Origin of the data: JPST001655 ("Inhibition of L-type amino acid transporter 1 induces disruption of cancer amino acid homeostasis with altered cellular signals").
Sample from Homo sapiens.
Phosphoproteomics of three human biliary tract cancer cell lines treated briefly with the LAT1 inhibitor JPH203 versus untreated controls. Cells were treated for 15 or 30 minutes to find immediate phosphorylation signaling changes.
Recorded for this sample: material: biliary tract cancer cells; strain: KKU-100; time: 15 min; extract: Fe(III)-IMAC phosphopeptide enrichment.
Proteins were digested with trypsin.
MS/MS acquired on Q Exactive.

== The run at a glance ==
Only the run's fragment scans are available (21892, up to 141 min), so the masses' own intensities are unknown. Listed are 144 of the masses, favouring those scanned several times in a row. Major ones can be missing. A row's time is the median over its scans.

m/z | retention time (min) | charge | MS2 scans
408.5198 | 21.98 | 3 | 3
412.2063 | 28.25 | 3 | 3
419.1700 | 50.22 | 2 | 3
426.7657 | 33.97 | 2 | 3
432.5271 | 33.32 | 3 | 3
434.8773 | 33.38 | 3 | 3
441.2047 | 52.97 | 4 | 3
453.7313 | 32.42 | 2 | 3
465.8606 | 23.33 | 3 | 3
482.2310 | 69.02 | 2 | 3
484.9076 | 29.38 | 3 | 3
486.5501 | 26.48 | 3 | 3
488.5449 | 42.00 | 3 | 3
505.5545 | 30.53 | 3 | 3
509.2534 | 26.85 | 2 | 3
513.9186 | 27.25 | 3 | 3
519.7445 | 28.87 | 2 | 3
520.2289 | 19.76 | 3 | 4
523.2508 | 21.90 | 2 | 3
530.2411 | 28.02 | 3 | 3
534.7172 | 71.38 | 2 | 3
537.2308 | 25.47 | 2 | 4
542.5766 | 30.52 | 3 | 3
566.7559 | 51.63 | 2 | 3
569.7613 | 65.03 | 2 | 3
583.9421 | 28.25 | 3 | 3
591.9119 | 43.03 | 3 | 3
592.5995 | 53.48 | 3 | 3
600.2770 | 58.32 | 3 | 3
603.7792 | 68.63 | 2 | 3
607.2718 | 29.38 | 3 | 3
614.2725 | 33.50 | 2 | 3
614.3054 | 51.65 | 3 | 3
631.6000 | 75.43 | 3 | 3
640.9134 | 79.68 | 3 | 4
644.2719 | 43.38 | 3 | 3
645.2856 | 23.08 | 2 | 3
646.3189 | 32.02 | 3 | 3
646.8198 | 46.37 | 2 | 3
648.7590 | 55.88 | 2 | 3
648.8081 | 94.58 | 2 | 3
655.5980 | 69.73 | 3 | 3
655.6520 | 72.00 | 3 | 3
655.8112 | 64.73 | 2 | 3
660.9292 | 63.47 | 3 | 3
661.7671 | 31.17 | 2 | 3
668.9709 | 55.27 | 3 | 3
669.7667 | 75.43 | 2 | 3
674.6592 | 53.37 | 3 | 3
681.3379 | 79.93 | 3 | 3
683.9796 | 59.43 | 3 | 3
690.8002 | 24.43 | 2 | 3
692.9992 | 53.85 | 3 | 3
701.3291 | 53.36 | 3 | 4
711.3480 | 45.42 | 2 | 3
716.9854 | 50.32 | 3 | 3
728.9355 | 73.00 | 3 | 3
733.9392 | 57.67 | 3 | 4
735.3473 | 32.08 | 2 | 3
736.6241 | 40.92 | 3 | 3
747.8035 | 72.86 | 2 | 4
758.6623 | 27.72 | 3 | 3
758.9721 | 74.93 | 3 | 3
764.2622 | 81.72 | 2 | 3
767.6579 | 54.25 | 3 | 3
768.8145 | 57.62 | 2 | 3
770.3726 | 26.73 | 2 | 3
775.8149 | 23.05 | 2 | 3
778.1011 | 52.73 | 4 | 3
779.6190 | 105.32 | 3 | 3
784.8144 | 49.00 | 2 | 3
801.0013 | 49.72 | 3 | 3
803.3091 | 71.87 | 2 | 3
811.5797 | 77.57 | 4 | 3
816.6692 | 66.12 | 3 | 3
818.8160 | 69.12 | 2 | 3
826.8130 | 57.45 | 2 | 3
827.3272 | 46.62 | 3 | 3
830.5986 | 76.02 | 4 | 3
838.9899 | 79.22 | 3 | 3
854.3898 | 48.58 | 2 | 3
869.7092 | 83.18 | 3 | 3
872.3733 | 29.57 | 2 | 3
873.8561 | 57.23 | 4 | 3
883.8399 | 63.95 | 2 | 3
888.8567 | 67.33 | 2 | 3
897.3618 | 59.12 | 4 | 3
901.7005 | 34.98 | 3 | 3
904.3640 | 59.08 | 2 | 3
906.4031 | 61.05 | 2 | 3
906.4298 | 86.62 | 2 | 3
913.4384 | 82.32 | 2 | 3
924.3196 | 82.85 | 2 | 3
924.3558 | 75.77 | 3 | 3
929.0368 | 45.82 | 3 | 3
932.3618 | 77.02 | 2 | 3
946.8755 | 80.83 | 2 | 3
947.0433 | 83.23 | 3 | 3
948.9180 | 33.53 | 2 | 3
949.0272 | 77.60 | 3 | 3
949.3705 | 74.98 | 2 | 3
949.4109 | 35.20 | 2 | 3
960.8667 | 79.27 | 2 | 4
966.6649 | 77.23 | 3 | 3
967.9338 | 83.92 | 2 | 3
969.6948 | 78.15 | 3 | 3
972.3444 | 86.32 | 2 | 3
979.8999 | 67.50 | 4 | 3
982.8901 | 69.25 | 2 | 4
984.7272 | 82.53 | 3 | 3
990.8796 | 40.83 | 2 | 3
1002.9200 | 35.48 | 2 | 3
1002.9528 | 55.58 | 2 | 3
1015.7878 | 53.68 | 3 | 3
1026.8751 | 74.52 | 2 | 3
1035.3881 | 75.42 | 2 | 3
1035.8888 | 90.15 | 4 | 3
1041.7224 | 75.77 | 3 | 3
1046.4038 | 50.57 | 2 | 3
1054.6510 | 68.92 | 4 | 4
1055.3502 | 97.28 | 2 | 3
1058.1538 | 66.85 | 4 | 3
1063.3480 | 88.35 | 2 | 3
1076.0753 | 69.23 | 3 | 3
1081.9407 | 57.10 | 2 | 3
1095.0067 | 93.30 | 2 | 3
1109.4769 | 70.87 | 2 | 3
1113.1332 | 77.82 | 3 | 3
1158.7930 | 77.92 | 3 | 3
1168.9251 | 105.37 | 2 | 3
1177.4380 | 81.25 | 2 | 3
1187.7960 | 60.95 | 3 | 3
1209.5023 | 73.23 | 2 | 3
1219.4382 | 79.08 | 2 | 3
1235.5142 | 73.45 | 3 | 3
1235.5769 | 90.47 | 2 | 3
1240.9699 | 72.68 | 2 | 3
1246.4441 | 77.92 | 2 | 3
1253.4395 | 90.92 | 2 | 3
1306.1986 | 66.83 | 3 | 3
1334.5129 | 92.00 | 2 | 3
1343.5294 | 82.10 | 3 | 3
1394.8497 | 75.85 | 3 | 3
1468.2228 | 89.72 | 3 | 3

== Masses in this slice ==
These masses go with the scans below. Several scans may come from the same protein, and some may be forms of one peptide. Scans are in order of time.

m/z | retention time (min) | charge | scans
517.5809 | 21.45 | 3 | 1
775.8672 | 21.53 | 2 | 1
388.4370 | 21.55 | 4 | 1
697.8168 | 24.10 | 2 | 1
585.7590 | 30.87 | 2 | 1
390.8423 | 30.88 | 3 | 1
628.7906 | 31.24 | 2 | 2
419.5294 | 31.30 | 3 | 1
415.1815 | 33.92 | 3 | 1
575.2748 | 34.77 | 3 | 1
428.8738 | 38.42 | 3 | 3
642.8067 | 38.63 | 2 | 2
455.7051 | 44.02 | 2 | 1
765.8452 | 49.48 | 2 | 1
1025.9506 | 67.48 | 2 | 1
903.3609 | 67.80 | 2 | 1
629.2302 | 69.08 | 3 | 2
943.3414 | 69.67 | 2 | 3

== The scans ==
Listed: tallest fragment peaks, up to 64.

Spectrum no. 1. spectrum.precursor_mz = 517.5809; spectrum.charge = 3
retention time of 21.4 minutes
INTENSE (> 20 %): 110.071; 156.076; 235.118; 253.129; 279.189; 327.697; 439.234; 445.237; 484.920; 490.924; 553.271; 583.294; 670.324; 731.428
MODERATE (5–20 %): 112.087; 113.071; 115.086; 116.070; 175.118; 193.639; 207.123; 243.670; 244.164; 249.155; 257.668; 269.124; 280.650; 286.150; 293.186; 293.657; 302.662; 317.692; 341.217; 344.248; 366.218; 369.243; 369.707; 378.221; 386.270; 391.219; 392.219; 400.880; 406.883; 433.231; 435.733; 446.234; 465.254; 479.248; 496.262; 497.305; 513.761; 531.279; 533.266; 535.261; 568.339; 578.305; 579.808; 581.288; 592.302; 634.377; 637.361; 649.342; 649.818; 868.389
Interpretation: [TMT6plex]-RQAS[Phospho]ESSSRPH
Posterior probability: 99%
Source protein: Uridine-cytidine kinase 2 (UCK2, Q9BZX2)
Peak identities:
| m/z | ion |
|---|---|
| 156.076 | y1 |
| 253.129 | y2 |
| 496.262 | y4 |
| 583.294 | y5 |
| 670.324 | y6 |
| 386.270 | b1 |
| 193.639 | b1++ |
| 257.668 | b2++ |
| 293.186 | b3++ |
| 235.118 | y2-H2O |
| 391.219 | y3-H2O |
| 868.389 | y8-H3PO4 |
| 497.305 | b2-NH3 |
| 249.155 | b2-NH3++ |
| 568.339 | b3-NH3 |
| 327.697 | b4-H3PO4++ |
| 392.219 | b5-H3PO4++ |
| 435.733 | b6-H3PO4++ |
| 479.248 | b7-H3PO4++ |
| 649.342 | b10-H3PO4++ |
| 484.920 | prec-H3PO4+++ |
| 110.071 | Imm-H |
| 112.087 | Imm-R-NH3 |

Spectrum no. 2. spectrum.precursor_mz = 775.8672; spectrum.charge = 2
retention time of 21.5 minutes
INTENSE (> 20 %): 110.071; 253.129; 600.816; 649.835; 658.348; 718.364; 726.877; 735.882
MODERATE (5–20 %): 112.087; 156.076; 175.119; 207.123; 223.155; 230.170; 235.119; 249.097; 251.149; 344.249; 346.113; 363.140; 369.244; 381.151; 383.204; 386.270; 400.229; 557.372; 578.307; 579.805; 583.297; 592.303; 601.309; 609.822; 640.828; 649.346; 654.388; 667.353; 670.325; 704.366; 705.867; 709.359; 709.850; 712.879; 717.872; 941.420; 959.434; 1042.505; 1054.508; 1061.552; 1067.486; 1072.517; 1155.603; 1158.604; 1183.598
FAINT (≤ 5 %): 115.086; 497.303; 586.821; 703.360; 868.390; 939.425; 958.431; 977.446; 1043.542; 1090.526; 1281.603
Same neutral mass as scan 1, at another charge and at about the same time. Shared peaks include that scan's b1, y1, y2, y5 and y6.
Interpretation: [TMT6plex]-RQAS[Phospho]ESSSRPH
Posterior probability: 95%
Also possible: [TMT6plex]-RQASES[Phospho]SSRPH 5%
Source protein: Uridine-cytidine kinase 2 (UCK2, Q9BZX2)
Peak identities (top candidate):
| m/z | ion |
|---|---|
| 156.076 | y1 |
| 253.129 | y2 |
| 583.297 | y5 |
| 670.325 | y6 |
| 386.270 | b1 |
| 235.119 | y2-H2O |
| 868.390 | y8-H3PO4 |
| 939.425 | y9-H3PO4 |
| 1067.486 | y10-H3PO4 |
| 497.303 | b2-NH3 |
| 654.388 | b4-H3PO4 |
| 600.816 | b9-H3PO4++ |
| 649.346 | b10-H3PO4++ |
| 557.372 | a3 |
| 726.877 | prec-H3PO4++ |
| 110.071 | Imm-H |
| 112.087 | Imm-R-NH3 |
| 230.170 | intact tag |

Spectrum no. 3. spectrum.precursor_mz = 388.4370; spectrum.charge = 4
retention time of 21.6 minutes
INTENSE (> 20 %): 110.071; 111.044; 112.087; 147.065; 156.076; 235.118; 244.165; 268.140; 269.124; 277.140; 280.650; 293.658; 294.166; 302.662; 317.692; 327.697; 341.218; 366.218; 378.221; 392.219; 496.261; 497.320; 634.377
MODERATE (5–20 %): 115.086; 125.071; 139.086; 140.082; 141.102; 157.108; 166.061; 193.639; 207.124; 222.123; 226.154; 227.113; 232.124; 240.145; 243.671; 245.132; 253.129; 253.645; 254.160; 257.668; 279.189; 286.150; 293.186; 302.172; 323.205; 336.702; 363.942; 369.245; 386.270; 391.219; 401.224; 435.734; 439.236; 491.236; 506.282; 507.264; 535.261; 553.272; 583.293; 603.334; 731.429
The same neutral mass as scan 2, in a different charge state and at about the same time. A modification may sit on another residue here, which would move the fragments between the two sites. The peaks in common include that scan's b1, y1, y2 and y5.
Interpretation: [TMT6plex]-RQASES[Phospho]SSRPH
Posterior probability: 75%
Also possible: [TMT6plex]-RQAS[Phospho]ESSSRPH 25%
Source protein: Uridine-cytidine kinase 2 (UCK2, Q9BZX2)
Peak identities (top candidate):
| m/z | ion |
|---|---|
| 156.076 | y1 |
| 253.129 | y2 |
| 496.261 | y4 |
| 583.293 | y5 |
| 386.270 | b1 |
| 193.639 | b1++ |
| 257.668 | b2++ |
| 293.186 | b3++ |
| 336.702 | b4++ |
| 401.224 | b5++ |
| 235.118 | y2-H2O |
| 391.219 | y3-H2O |
| 327.697 | b4-H2O++ |
| 392.219 | b5-H2O++ |
| 435.734 | b6-H3PO4++ |
| 363.942 | prec-H3PO4++++ |
| 110.071 | Imm-H |
| 112.087 | Imm-R-NH3 |

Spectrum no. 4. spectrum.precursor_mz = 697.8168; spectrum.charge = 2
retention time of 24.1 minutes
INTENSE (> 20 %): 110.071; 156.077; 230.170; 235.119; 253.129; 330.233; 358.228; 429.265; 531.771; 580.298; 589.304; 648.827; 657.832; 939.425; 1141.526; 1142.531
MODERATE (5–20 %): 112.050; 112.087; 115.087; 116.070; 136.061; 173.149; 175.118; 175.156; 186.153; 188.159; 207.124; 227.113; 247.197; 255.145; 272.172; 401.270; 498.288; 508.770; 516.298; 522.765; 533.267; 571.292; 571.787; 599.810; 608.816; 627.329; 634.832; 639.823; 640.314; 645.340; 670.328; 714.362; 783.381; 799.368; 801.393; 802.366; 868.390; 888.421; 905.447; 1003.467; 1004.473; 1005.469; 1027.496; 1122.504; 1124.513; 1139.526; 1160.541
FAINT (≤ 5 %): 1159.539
Interpretation: [TMT6plex]-QASESSS[Phospho]RPH
Posterior probability: 40%
Also possible: [TMT6plex]-QAS[Phospho]ESSSRPH 30%; [TMT6plex]-QASES[Phospho]SSRPH 15%; [TMT6plex]-QASESS[Phospho]SRPH 10%
Source protein: Uridine-cytidine kinase 2 (UCK2, Q9BZX2)
Peak identities (top candidate):
| m/z | ion |
|---|---|
| 156.077 | y1 |
| 253.129 | y2 |
| 358.228 | b1 |
| 429.265 | b2 |
| 516.298 | b3 |
| 645.340 | b4 |
| 235.119 | y2-H2O |
| 868.390 | y8-H3PO4 |
| 939.425 | y9-H3PO4 |
| 498.288 | b3-H2O |
| 627.329 | b4-H2O |
| 714.362 | b5-H2O |
| 801.393 | b6-H2O |
| 888.421 | b7-H3PO4 |
| 522.765 | b8-H3PO4++ |
| 571.292 | b9-H3PO4++ |
| 330.233 | a1 |
| 401.270 | a2 |
| 648.827 | prec-H3PO4++ |
| 110.071 | Imm-H |
| 112.087 | Imm-R-NH3 |
| 230.170 | intact tag |

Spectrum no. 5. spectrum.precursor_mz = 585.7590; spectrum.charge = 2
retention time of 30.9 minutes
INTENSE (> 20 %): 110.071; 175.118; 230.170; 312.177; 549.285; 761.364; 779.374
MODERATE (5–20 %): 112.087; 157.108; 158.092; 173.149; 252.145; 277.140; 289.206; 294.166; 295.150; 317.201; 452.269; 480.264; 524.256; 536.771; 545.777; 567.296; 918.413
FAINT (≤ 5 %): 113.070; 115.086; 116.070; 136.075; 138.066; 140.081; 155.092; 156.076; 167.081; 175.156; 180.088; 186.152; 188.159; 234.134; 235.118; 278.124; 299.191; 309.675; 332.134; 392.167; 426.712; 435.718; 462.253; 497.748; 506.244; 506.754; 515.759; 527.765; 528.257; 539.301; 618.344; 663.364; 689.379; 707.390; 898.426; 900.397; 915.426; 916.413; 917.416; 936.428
Interpretation: [TMT6plex]-SYS[Phospho]PDHR
Posterior probability: 99%
Source protein: Elongin-A (ELOA, Q14241)
Peak identities:
| m/z | ion |
|---|---|
| 175.118 | y1 |
| 312.177 | y2 |
| 524.256 | y4 |
| 317.201 | b1 |
| 480.264 | b2 |
| 157.108 | y1-H2O |
| 158.092 | y1-NH3 |
| 294.166 | y2-H2O |
| 295.150 | y2-NH3 |
| 506.244 | y4-H2O |
| 462.253 | b2-H2O |
| 549.285 | b3-H3PO4 |
| 761.364 | b5-H3PO4 |
| 898.426 | b6-H3PO4 |
| 289.206 | a1 |
| 452.269 | a2 |
| 536.771 | prec-H3PO4++ |
| 110.071 | Imm-H |
| 112.087 | Imm-R-NH3 |
| 136.075 | Imm-Y |
| 230.170 | intact tag |

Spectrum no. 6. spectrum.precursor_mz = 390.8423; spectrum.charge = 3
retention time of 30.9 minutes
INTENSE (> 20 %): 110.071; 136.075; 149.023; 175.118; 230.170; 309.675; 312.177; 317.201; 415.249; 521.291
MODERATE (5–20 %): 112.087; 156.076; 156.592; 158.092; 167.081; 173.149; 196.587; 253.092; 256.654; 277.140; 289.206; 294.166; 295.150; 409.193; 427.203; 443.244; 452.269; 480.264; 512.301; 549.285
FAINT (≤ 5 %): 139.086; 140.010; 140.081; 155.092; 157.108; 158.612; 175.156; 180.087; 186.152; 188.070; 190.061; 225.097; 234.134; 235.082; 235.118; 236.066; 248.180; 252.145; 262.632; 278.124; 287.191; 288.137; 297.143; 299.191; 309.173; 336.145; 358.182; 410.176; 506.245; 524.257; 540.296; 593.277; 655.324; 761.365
The same neutral mass as scan 5, at another charge and at about the same time. Shared peaks include that scan's b1, b2, y1, y2 and y4.
Interpretation: [TMT6plex]-SYS[Phospho]PDHR
Posterior probability: 99%
Source protein: Elongin-A (ELOA, Q14241)
Peak identities:
| m/z | ion |
|---|---|
| 175.118 | y1 |
| 312.177 | y2 |
| 156.592 | y2++ |
| 427.203 | y3 |
| 524.257 | y4 |
| 262.632 | y4++ |
| 317.201 | b1 |
| 480.264 | b2 |
| 157.108 | y1-H2O |
| 158.092 | y1-NH3 |
| 294.166 | y2-H2O |
| 295.150 | y2-NH3 |
| 409.193 | y3-H2O |
| 410.176 | y3-NH3 |
| 506.245 | y4-H2O |
| 593.277 | y5-H3PO4 |
| 297.143 | y5-H3PO4++ |
| 549.285 | b3-H3PO4 |
| 761.365 | b5-H3PO4 |
| 289.206 | a1 |
| 452.269 | a2 |
| 358.182 | prec-H3PO4+++ |
| 225.097 | internal DH-CO |
| 253.092 | internal DH |
| 110.071 | Imm-H |
| 112.087 | Imm-R-NH3 |
| 136.075 | Imm-Y |
| 230.170 | intact tag |

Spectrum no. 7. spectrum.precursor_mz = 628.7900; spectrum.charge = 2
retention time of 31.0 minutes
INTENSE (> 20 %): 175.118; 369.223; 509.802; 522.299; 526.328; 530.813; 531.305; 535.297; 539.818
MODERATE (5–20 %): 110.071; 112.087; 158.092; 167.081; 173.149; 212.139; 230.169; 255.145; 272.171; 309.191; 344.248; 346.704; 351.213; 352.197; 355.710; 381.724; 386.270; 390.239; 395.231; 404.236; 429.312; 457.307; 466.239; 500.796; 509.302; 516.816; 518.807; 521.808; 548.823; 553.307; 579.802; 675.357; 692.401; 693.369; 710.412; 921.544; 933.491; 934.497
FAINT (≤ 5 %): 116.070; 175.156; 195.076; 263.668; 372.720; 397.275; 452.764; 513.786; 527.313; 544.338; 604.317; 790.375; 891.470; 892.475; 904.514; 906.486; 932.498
Interpretation: [TMT6plex]-RAS[Phospho]PS[Phospho]PPR
Posterior probability: 99%
Source protein: Zinc finger protein 318 (ZNF318, Q5VUA4)
Peak identities:
| m/z | ion |
|---|---|
| 175.118 | y1 |
| 272.171 | y2 |
| 369.223 | y3 |
| 386.270 | b1 |
| 457.307 | b2 |
| 158.092 | y1-NH3 |
| 255.145 | y2-NH3 |
| 351.213 | y3-H2O |
| 352.197 | y3-NH3 |
| 535.297 | y5-H3PO4 |
| 526.328 | b3-H3PO4 |
| 790.375 | b5-H3PO4 |
| 429.312 | a2 |
| 579.802 | prec-H3PO4++ |
| 112.087 | Imm-R-NH3 |
| 230.169 | intact tag |

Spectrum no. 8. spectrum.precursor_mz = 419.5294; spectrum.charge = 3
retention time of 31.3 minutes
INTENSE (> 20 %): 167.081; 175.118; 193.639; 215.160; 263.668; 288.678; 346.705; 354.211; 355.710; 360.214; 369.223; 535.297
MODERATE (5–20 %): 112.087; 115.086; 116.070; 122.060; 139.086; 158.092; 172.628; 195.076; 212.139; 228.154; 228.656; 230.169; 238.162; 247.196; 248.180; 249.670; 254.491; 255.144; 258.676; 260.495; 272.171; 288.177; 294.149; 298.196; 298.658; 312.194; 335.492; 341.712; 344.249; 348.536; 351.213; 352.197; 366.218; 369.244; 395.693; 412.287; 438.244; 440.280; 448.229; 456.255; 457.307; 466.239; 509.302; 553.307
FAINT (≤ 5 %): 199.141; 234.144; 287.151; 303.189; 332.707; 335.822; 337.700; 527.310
The same neutral mass as scan 7, at another charge and at about the same time. The peaks in common include that scan's b2, y1, y2 and y3.
Interpretation: [TMT6plex]-RAS[Phospho]PS[Phospho]PPR
Posterior probability: 99%
Source protein: Zinc finger protein 318 (ZNF318, Q5VUA4)
Peak identities:
| m/z | ion |
|---|---|
| 175.118 | y1 |
| 272.171 | y2 |
| 369.223 | y3 |
| 193.639 | b1++ |
| 457.307 | b2 |
| 158.092 | y1-NH3 |
| 255.144 | y2-NH3 |
| 351.213 | y3-H2O |
| 352.197 | y3-NH3 |
| 438.244 | y4-H3PO4 |
| 535.297 | y5-H3PO4 |
| 440.280 | b2-NH3 |
| 263.668 | b3-H3PO4++ |
| 312.194 | b4-H3PO4++ |
| 395.693 | b5-H3PO4++ |
| 112.087 | Imm-R-NH3 |
| 230.169 | intact tag |

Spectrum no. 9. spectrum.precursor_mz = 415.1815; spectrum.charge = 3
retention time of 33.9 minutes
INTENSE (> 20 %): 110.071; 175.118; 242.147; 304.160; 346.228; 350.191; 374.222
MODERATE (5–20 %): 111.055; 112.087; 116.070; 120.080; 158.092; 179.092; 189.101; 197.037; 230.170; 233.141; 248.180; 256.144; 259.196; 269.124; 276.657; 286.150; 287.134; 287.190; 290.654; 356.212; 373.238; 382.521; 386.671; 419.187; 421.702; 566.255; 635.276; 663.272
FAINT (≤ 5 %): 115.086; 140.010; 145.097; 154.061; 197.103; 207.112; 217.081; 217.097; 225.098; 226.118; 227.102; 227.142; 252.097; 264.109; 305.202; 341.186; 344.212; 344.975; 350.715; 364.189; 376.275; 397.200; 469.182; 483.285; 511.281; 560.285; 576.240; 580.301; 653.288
Interpretation: [TMT6plex]-GSHS[Phospho]FDER
Posterior probability: 99%
Source protein: Transcription factor HIVEP2 (HIVEP2, P31629)
Peak identities:
| m/z | ion |
|---|---|
| 175.118 | y1 |
| 304.160 | y2 |
| 419.187 | y3 |
| 566.255 | y4 |
| 287.190 | b1 |
| 374.222 | b2 |
| 511.281 | b3 |
| 256.144 | b3++ |
| 158.092 | y1-NH3 |
| 286.150 | y2-H2O |
| 287.134 | y2-NH3 |
| 635.276 | y5-H3PO4 |
| 386.671 | y6-H3PO4++ |
| 356.212 | b2-H2O |
| 580.301 | b4-H3PO4 |
| 290.654 | b4-H3PO4++ |
| 364.189 | b5-H3PO4++ |
| 421.702 | b6-H3PO4++ |
| 259.196 | a1 |
| 346.228 | a2 |
| 483.285 | a3 |
| 382.521 | prec-H3PO4+++ |
| 197.103 | internal SH-CO |
| 225.098 | internal SH |
| 110.071 | Imm-H |
| 112.087 | Imm-R-NH3 |
| 120.080 | Imm-F |
| 230.170 | intact tag |

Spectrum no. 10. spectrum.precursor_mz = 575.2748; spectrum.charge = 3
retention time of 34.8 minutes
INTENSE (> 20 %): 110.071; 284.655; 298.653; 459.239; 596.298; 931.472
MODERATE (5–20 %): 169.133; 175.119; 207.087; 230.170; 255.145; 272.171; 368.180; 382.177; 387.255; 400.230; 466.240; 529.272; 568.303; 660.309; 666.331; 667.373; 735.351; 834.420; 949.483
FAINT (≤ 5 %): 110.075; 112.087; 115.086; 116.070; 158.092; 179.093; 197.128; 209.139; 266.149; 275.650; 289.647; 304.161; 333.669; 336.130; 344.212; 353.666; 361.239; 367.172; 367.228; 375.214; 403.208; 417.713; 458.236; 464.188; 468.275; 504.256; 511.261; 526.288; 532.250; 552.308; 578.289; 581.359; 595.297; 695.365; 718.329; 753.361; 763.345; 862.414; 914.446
Interpretation: [TMT6plex]-GGDHVPVS[Phospho]HEQPR
Posterior probability: 99%
Source protein: Solute carrier family 38 member 10 (SLC38A10, Q9HBR0)
Peak identities:
| m/z | ion |
|---|---|
| 175.119 | y1 |
| 272.171 | y2 |
| 400.230 | y3 |
| 529.272 | y4 |
| 666.331 | y5 |
| 333.669 | y5++ |
| 344.212 | b2 |
| 459.239 | b3 |
| 596.298 | b4 |
| 298.653 | b4++ |
| 695.365 | b5 |
| 158.092 | y1-NH3 |
| 255.145 | y2-NH3 |
| 511.261 | y4-H2O |
| 735.351 | y6-H3PO4 |
| 368.180 | y6-H3PO4++ |
| 834.420 | y7-H3PO4 |
| 417.713 | y7-H3PO4++ |
| 931.472 | y8-H3PO4 |
| 466.240 | y8-H3PO4++ |
| 578.289 | b4-H2O |
| 289.647 | b4-H2O++ |
| 568.303 | a4 |
| 667.373 | a5 |
| 169.133 | internal VP-CO |
| 197.128 | internal VP |
| 110.071 | Imm-H |
| 112.087 | Imm-R-NH3 |
| 230.170 | intact tag |

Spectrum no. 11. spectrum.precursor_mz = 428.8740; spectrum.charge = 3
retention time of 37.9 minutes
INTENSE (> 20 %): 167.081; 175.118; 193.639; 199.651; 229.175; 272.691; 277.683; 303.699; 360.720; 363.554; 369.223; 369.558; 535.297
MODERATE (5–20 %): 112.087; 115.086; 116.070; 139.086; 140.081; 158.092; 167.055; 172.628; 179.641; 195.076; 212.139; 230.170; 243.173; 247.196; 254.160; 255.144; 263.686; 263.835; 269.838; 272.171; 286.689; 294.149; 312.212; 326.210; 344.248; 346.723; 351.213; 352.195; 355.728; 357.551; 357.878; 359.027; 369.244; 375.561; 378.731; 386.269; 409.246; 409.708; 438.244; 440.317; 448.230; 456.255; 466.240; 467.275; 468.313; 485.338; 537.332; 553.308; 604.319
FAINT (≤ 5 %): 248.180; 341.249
Interpretation: [TMT6plex]-RVS[Phospho]PS[Phospho]PPR
Posterior probability: 99%
Source protein: Zinc finger protein 318 (ZNF318, Q5VUA4)
Peak identities:
| m/z | ion |
|---|---|
| 175.118 | y1 |
| 272.171 | y2 |
| 369.223 | y3 |
| 386.269 | b1 |
| 193.639 | b1++ |
| 485.338 | b2 |
| 243.173 | b2++ |
| 158.092 | y1-NH3 |
| 254.160 | y2-H2O |
| 255.144 | y2-NH3 |
| 351.213 | y3-H2O |
| 352.195 | y3-NH3 |
| 438.244 | y4-H3PO4 |
| 535.297 | y5-H3PO4 |
| 468.313 | b2-NH3 |
| 277.683 | b3-H3PO4++ |
| 326.210 | b4-H3PO4++ |
| 409.708 | b5-H3PO4++ |
| 112.087 | Imm-R-NH3 |
| 230.170 | intact tag |

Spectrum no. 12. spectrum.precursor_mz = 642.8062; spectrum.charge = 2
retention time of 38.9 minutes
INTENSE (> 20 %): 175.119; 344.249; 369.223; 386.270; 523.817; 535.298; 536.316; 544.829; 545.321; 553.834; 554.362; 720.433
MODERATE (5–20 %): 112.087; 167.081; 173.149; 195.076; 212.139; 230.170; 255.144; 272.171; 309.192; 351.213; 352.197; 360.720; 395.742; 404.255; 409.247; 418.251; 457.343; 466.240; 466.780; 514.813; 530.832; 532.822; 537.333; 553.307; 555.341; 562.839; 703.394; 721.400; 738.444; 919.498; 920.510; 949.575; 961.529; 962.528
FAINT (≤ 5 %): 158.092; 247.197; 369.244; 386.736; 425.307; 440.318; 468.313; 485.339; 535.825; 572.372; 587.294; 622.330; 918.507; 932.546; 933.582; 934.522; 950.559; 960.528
The same neutral mass as scan 11, at another charge. Recurring here: scan 11's b1, b2, y1, y2 and y3.
Interpretation: [TMT6plex]-RVS[Phospho]PS[Phospho]PPR
Posterior probability: 99%
Source protein: Zinc finger protein 318 (ZNF318, Q5VUA4)
Peak identities:
| m/z | ion |
|---|---|
| 175.119 | y1 |
| 272.171 | y2 |
| 369.223 | y3 |
| 386.270 | b1 |
| 485.339 | b2 |
| 158.092 | y1-NH3 |
| 255.144 | y2-NH3 |
| 351.213 | y3-H2O |
| 352.197 | y3-NH3 |
| 535.298 | y5-H3PO4 |
| 468.313 | b2-NH3 |
| 554.362 | b3-H3PO4 |
| 457.343 | a2 |
| 112.087 | Imm-R-NH3 |
| 230.170 | intact tag |

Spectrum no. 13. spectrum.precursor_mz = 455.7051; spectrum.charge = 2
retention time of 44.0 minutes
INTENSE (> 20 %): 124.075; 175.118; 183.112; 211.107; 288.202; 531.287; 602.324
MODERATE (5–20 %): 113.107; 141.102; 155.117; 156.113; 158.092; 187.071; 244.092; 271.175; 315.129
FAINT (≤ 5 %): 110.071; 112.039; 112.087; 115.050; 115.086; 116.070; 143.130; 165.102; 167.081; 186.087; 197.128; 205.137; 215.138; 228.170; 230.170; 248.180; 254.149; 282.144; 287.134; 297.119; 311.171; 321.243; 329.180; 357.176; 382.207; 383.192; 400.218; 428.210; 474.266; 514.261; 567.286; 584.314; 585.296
Interpretation: [Acetyl]-S[Phospho]VAGGEIR
Posterior probability: 99%
Source protein: dCTP pyrophosphatase 1 (DCTPP1, Q9H773)
Peak identities:
| m/z | ion |
|---|---|
| 175.118 | y1 |
| 288.202 | y2 |
| 474.266 | y4 |
| 531.287 | y5 |
| 602.324 | y6 |
| 158.092 | y1-NH3 |
| 271.175 | y2-NH3 |
| 400.218 | y3-NH3 |
| 514.261 | y5-NH3 |
| 584.314 | y6-H2O |
| 585.296 | y6-NH3 |
| 211.107 | b2-H3PO4 |
| 282.144 | b3-H3PO4 |
| 115.050 | internal GG |
| 186.087 | internal AGG |
| 187.071 | internal GE |
| 244.092 | internal GGE |
| 315.129 | internal AGGE |
| 357.176 | internal GGEI |
| 112.087 | Imm-R-NH3 |

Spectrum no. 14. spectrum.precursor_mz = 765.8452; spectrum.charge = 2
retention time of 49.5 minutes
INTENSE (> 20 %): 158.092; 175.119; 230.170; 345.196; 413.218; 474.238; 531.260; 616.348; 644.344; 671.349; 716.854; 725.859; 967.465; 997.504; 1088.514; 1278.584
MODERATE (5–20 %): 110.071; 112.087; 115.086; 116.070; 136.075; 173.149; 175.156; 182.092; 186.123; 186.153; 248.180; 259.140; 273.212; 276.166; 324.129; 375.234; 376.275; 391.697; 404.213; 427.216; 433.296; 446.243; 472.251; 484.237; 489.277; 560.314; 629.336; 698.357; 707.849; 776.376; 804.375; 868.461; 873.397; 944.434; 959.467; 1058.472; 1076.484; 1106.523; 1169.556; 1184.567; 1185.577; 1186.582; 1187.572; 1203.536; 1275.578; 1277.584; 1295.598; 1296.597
Interpretation: [TMT6plex]-DEGLC[Carbamidomethyl]S[Phospho]ANVTR
Posterior probability: 99%
Source protein: Tissue factor pathway inhibitor 2 (TFPI2, P48307)
Peak identities:
| m/z | ion |
|---|---|
| 175.119 | y1 |
| 276.166 | y2 |
| 375.234 | y3 |
| 489.277 | y4 |
| 560.314 | y5 |
| 345.196 | b1 |
| 474.238 | b2 |
| 531.260 | b3 |
| 644.344 | b4 |
| 804.375 | b5 |
| 158.092 | y1-NH3 |
| 259.140 | y2-NH3 |
| 472.251 | y4-NH3 |
| 629.336 | y6-H3PO4 |
| 959.467 | y9-H3PO4 |
| 1088.514 | y10-H3PO4 |
| 873.397 | b6-H3PO4 |
| 944.434 | b7-H3PO4 |
| 1058.472 | b8-H3PO4 |
| 446.243 | a2 |
| 616.348 | a4 |
| 776.376 | a5 |
| 716.854 | prec-H3PO4++ |
| 112.087 | Imm-R-NH3 |
| 230.170 | intact tag |

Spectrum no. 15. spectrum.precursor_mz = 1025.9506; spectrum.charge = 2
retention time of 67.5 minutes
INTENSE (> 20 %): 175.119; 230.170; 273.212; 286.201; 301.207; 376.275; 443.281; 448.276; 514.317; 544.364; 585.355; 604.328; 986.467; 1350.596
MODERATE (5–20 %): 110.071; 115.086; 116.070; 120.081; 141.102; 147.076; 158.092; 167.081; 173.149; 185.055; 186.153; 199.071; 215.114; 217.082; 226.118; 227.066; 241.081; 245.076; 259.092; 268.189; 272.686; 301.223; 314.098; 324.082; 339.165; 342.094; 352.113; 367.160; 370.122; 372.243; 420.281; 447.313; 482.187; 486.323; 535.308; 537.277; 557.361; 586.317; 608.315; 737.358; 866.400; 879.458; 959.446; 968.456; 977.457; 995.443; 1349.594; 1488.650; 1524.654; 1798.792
Interpretation: [TMT6plex]-AFSS[Phospho]PQEEEEAGFTGR
Posterior probability: 99%
Source protein: Elongin-A (ELOA, Q14241)
Peak identities:
| m/z | ion |
|---|---|
| 175.119 | y1 |
| 537.277 | y5 |
| 608.315 | y6 |
| 737.358 | y7 |
| 866.400 | y8 |
| 995.443 | y9 |
| 1349.594 | y12 |
| 301.207 | b1 |
| 448.276 | b2 |
| 535.308 | b3 |
| 158.092 | y1-NH3 |
| 215.114 | y2-NH3 |
| 604.328 | b4-H3PO4 |
| 273.212 | a1 |
| 420.281 | a2 |
| 120.081 | Imm-F |
| 230.170 | intact tag |

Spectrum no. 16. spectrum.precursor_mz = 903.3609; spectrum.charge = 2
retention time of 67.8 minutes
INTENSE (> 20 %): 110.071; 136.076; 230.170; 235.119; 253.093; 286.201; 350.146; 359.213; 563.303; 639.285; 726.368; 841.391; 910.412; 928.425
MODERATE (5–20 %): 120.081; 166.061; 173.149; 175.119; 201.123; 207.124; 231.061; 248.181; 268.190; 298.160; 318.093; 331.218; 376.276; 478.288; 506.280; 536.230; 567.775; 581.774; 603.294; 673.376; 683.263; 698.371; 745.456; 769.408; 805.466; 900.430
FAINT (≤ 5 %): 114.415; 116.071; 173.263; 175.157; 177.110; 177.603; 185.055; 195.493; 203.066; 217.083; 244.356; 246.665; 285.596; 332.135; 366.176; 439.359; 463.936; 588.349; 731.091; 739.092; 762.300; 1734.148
Interpretation: [TMT6plex]-EFGYDSPHDLDS[Phospho]D
Posterior probability: 99%
Source protein: Probable RNA polymerase II nuclear localization protein SLC7A6OS (SLC7A6OS, Q96CW6)
Peak identities:
| m/z | ion |
|---|---|
| 359.213 | b1 |
| 506.280 | b2 |
| 563.303 | b3 |
| 726.368 | b4 |
| 841.391 | b5 |
| 928.425 | b6 |
| 581.774 | b8++ |
| 639.285 | b9++ |
| 203.066 | y2-H3PO4 |
| 318.093 | y3-H3PO4 |
| 683.263 | y6-H3PO4 |
| 910.412 | b6-H2O |
| 331.218 | a1 |
| 478.288 | a2 |
| 698.371 | a4 |
| 900.430 | a6 |
| 207.124 | internal PH-CO |
| 235.119 | internal PH |
| 253.093 | internal HD |
| 350.146 | internal PHD |
| 366.176 | internal HDL |
| 110.071 | Imm-H |
| 120.081 | Imm-F |
| 136.076 | Imm-Y |
| 230.170 | intact tag |

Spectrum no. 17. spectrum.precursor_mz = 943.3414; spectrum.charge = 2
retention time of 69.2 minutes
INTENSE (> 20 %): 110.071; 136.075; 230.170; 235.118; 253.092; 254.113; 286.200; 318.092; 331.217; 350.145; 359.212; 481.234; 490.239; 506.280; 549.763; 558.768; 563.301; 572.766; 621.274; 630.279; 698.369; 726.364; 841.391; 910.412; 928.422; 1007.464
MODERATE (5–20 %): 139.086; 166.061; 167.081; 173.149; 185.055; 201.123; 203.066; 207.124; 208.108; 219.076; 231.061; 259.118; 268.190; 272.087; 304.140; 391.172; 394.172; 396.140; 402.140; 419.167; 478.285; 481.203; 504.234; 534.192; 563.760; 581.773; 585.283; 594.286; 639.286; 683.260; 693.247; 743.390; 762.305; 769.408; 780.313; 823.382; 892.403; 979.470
Against scan 16, this peptide measures about 79.96 Da heavier. The peaks in common include scan 16's b1, b2, b3, b4 and b5.
Interpretation: [TMT6plex]-EFGYDS[Phospho]PHDLDS[Phospho]D
Posterior probability: 99%
Source protein: Probable RNA polymerase II nuclear localization protein SLC7A6OS (SLC7A6OS, Q96CW6)
Peak identities:
| m/z | ion |
|---|---|
| 359.212 | b1 |
| 506.280 | b2 |
| 563.301 | b3 |
| 726.364 | b4 |
| 841.391 | b5 |
| 203.066 | y2-H3PO4 |
| 318.092 | y3-H3PO4 |
| 683.260 | y6-H3PO4 |
| 780.313 | y7-H3PO4 |
| 823.382 | b5-H2O |
| 910.412 | b6-H3PO4 |
| 1007.464 | b7-H3PO4 |
| 572.766 | b8-H3PO4++ |
| 630.279 | b9-H3PO4++ |
| 331.217 | a1 |
| 478.285 | a2 |
| 698.369 | a4 |
| 207.124 | internal PH-CO |
| 235.118 | internal PH |
| 253.092 | internal HD |
| 350.145 | internal PHD |
| 481.203 | internal HDLD |
| 110.071 | Imm-H |
| 136.075 | Imm-Y |
| 230.170 | intact tag |

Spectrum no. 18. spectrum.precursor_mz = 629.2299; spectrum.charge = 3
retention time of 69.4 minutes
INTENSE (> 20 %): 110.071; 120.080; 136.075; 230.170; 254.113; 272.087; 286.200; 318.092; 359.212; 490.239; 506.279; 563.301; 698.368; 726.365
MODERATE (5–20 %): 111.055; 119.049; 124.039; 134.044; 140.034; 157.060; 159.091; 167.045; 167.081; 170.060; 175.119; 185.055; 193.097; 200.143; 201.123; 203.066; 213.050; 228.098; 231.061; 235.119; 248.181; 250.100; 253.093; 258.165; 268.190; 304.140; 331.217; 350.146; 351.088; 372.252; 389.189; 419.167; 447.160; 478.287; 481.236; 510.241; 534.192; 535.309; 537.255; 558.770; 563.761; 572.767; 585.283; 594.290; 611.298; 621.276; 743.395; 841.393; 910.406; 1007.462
The same neutral mass as scan 17, in a different charge state and at about the same time. Shared peaks include scan 17's b1, b2, b3, b4 and b5.
Interpretation: [TMT6plex]-EFGYDS[Phospho]PHDLDS[Phospho]D
Posterior probability: 99%
Source protein: Probable RNA polymerase II nuclear localization protein SLC7A6OS (SLC7A6OS, Q96CW6)
Peak identities:
| m/z | ion |
|---|---|
| 134.044 | y1 |
| 359.212 | b1 |
| 506.279 | b2 |
| 563.301 | b3 |
| 726.365 | b4 |
| 841.393 | b5 |
| 203.066 | y2-H3PO4 |
| 318.092 | y3-H3PO4 |
| 910.406 | b6-H3PO4 |
| 1007.462 | b7-H3PO4 |
| 572.767 | b8-H3PO4++ |
| 331.217 | a1 |
| 478.287 | a2 |
| 535.309 | a3 |
| 698.368 | a4 |
| 235.119 | internal PH |
| 253.093 | internal HD |
| 350.146 | internal PHD |
| 110.071 | Imm-H |
| 120.080 | Imm-F |
| 136.075 | Imm-Y |
| 230.170 | intact tag |

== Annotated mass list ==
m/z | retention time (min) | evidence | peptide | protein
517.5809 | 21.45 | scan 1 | [TMT6plex]-RQAS[Phospho]ESSSRPH | UCK2
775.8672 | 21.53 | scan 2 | [TMT6plex]-RQAS[Phospho]ESSSRPH (site uncertain) | UCK2
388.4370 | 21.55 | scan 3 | [TMT6plex]-RQASES[Phospho]SSRPH (site uncertain) | UCK2
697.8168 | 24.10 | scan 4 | [TMT6plex]-QASESSS[Phospho]RPH (site uncertain) | UCK2
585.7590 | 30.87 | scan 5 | [TMT6plex]-SYS[Phospho]PDHR | ELOA
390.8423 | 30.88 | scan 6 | [TMT6plex]-SYS[Phospho]PDHR | ELOA
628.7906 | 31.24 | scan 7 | [TMT6plex]-RAS[Phospho]PS[Phospho]PPR | ZNF318
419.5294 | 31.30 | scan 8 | [TMT6plex]-RAS[Phospho]PS[Phospho]PPR | ZNF318
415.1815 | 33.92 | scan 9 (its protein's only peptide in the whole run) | [TMT6plex]-GSHS[Phospho]FDER | HIVEP2 (rests on one peptide)
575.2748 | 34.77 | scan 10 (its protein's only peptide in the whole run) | [TMT6plex]-GGDHVPVS[Phospho]HEQPR | SLC38A10 (rests on one peptide)
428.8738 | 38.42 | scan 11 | [TMT6plex]-RVS[Phospho]PS[Phospho]PPR | ZNF318
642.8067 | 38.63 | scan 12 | [TMT6plex]-RVS[Phospho]PS[Phospho]PPR | ZNF318
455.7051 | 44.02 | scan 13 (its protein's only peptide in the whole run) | [Acetyl]-S[Phospho]VAGGEIR | DCTPP1 (rests on one peptide)
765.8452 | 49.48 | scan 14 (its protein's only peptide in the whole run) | [TMT6plex]-DEGLC[Carbamidomethyl]S[Phospho]ANVTR | TFPI2 (rests on one peptide)
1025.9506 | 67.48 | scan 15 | [TMT6plex]-AFSS[Phospho]PQEEEEAGFTGR | ELOA
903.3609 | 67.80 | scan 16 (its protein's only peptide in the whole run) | [TMT6plex]-EFGYDSPHDLDS[Phospho]D | SLC7A6OS (rests on one peptide)
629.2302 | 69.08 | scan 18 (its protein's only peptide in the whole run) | [TMT6plex]-EFGYDS[Phospho]PHDLDS[Phospho]D | SLC7A6OS (rests on one peptide)
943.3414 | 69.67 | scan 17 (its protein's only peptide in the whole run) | [TMT6plex]-EFGYDS[Phospho]PHDLDS[Phospho]D | SLC7A6OS (rests on one peptide)

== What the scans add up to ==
- Scans 1, 2, 3 and 4: 2 peptides of Uridine-cytidine kinase 2 (UCK2, Q9BZX2). These scans cover residues 251-261 of its 261 residues.
- Scans 5, 6 and 15: 2 peptides of Elongin-A (ELOA, Q14241). These scans cover residues 123-129 and 513-528 of its 772 residues.
- Scans 7, 8, 11 and 12: 2 peptides of Zinc finger protein 318 (ZNF318, Q5VUA4). These scans cover residues 67-74 and 77-84 of its 2279 residues.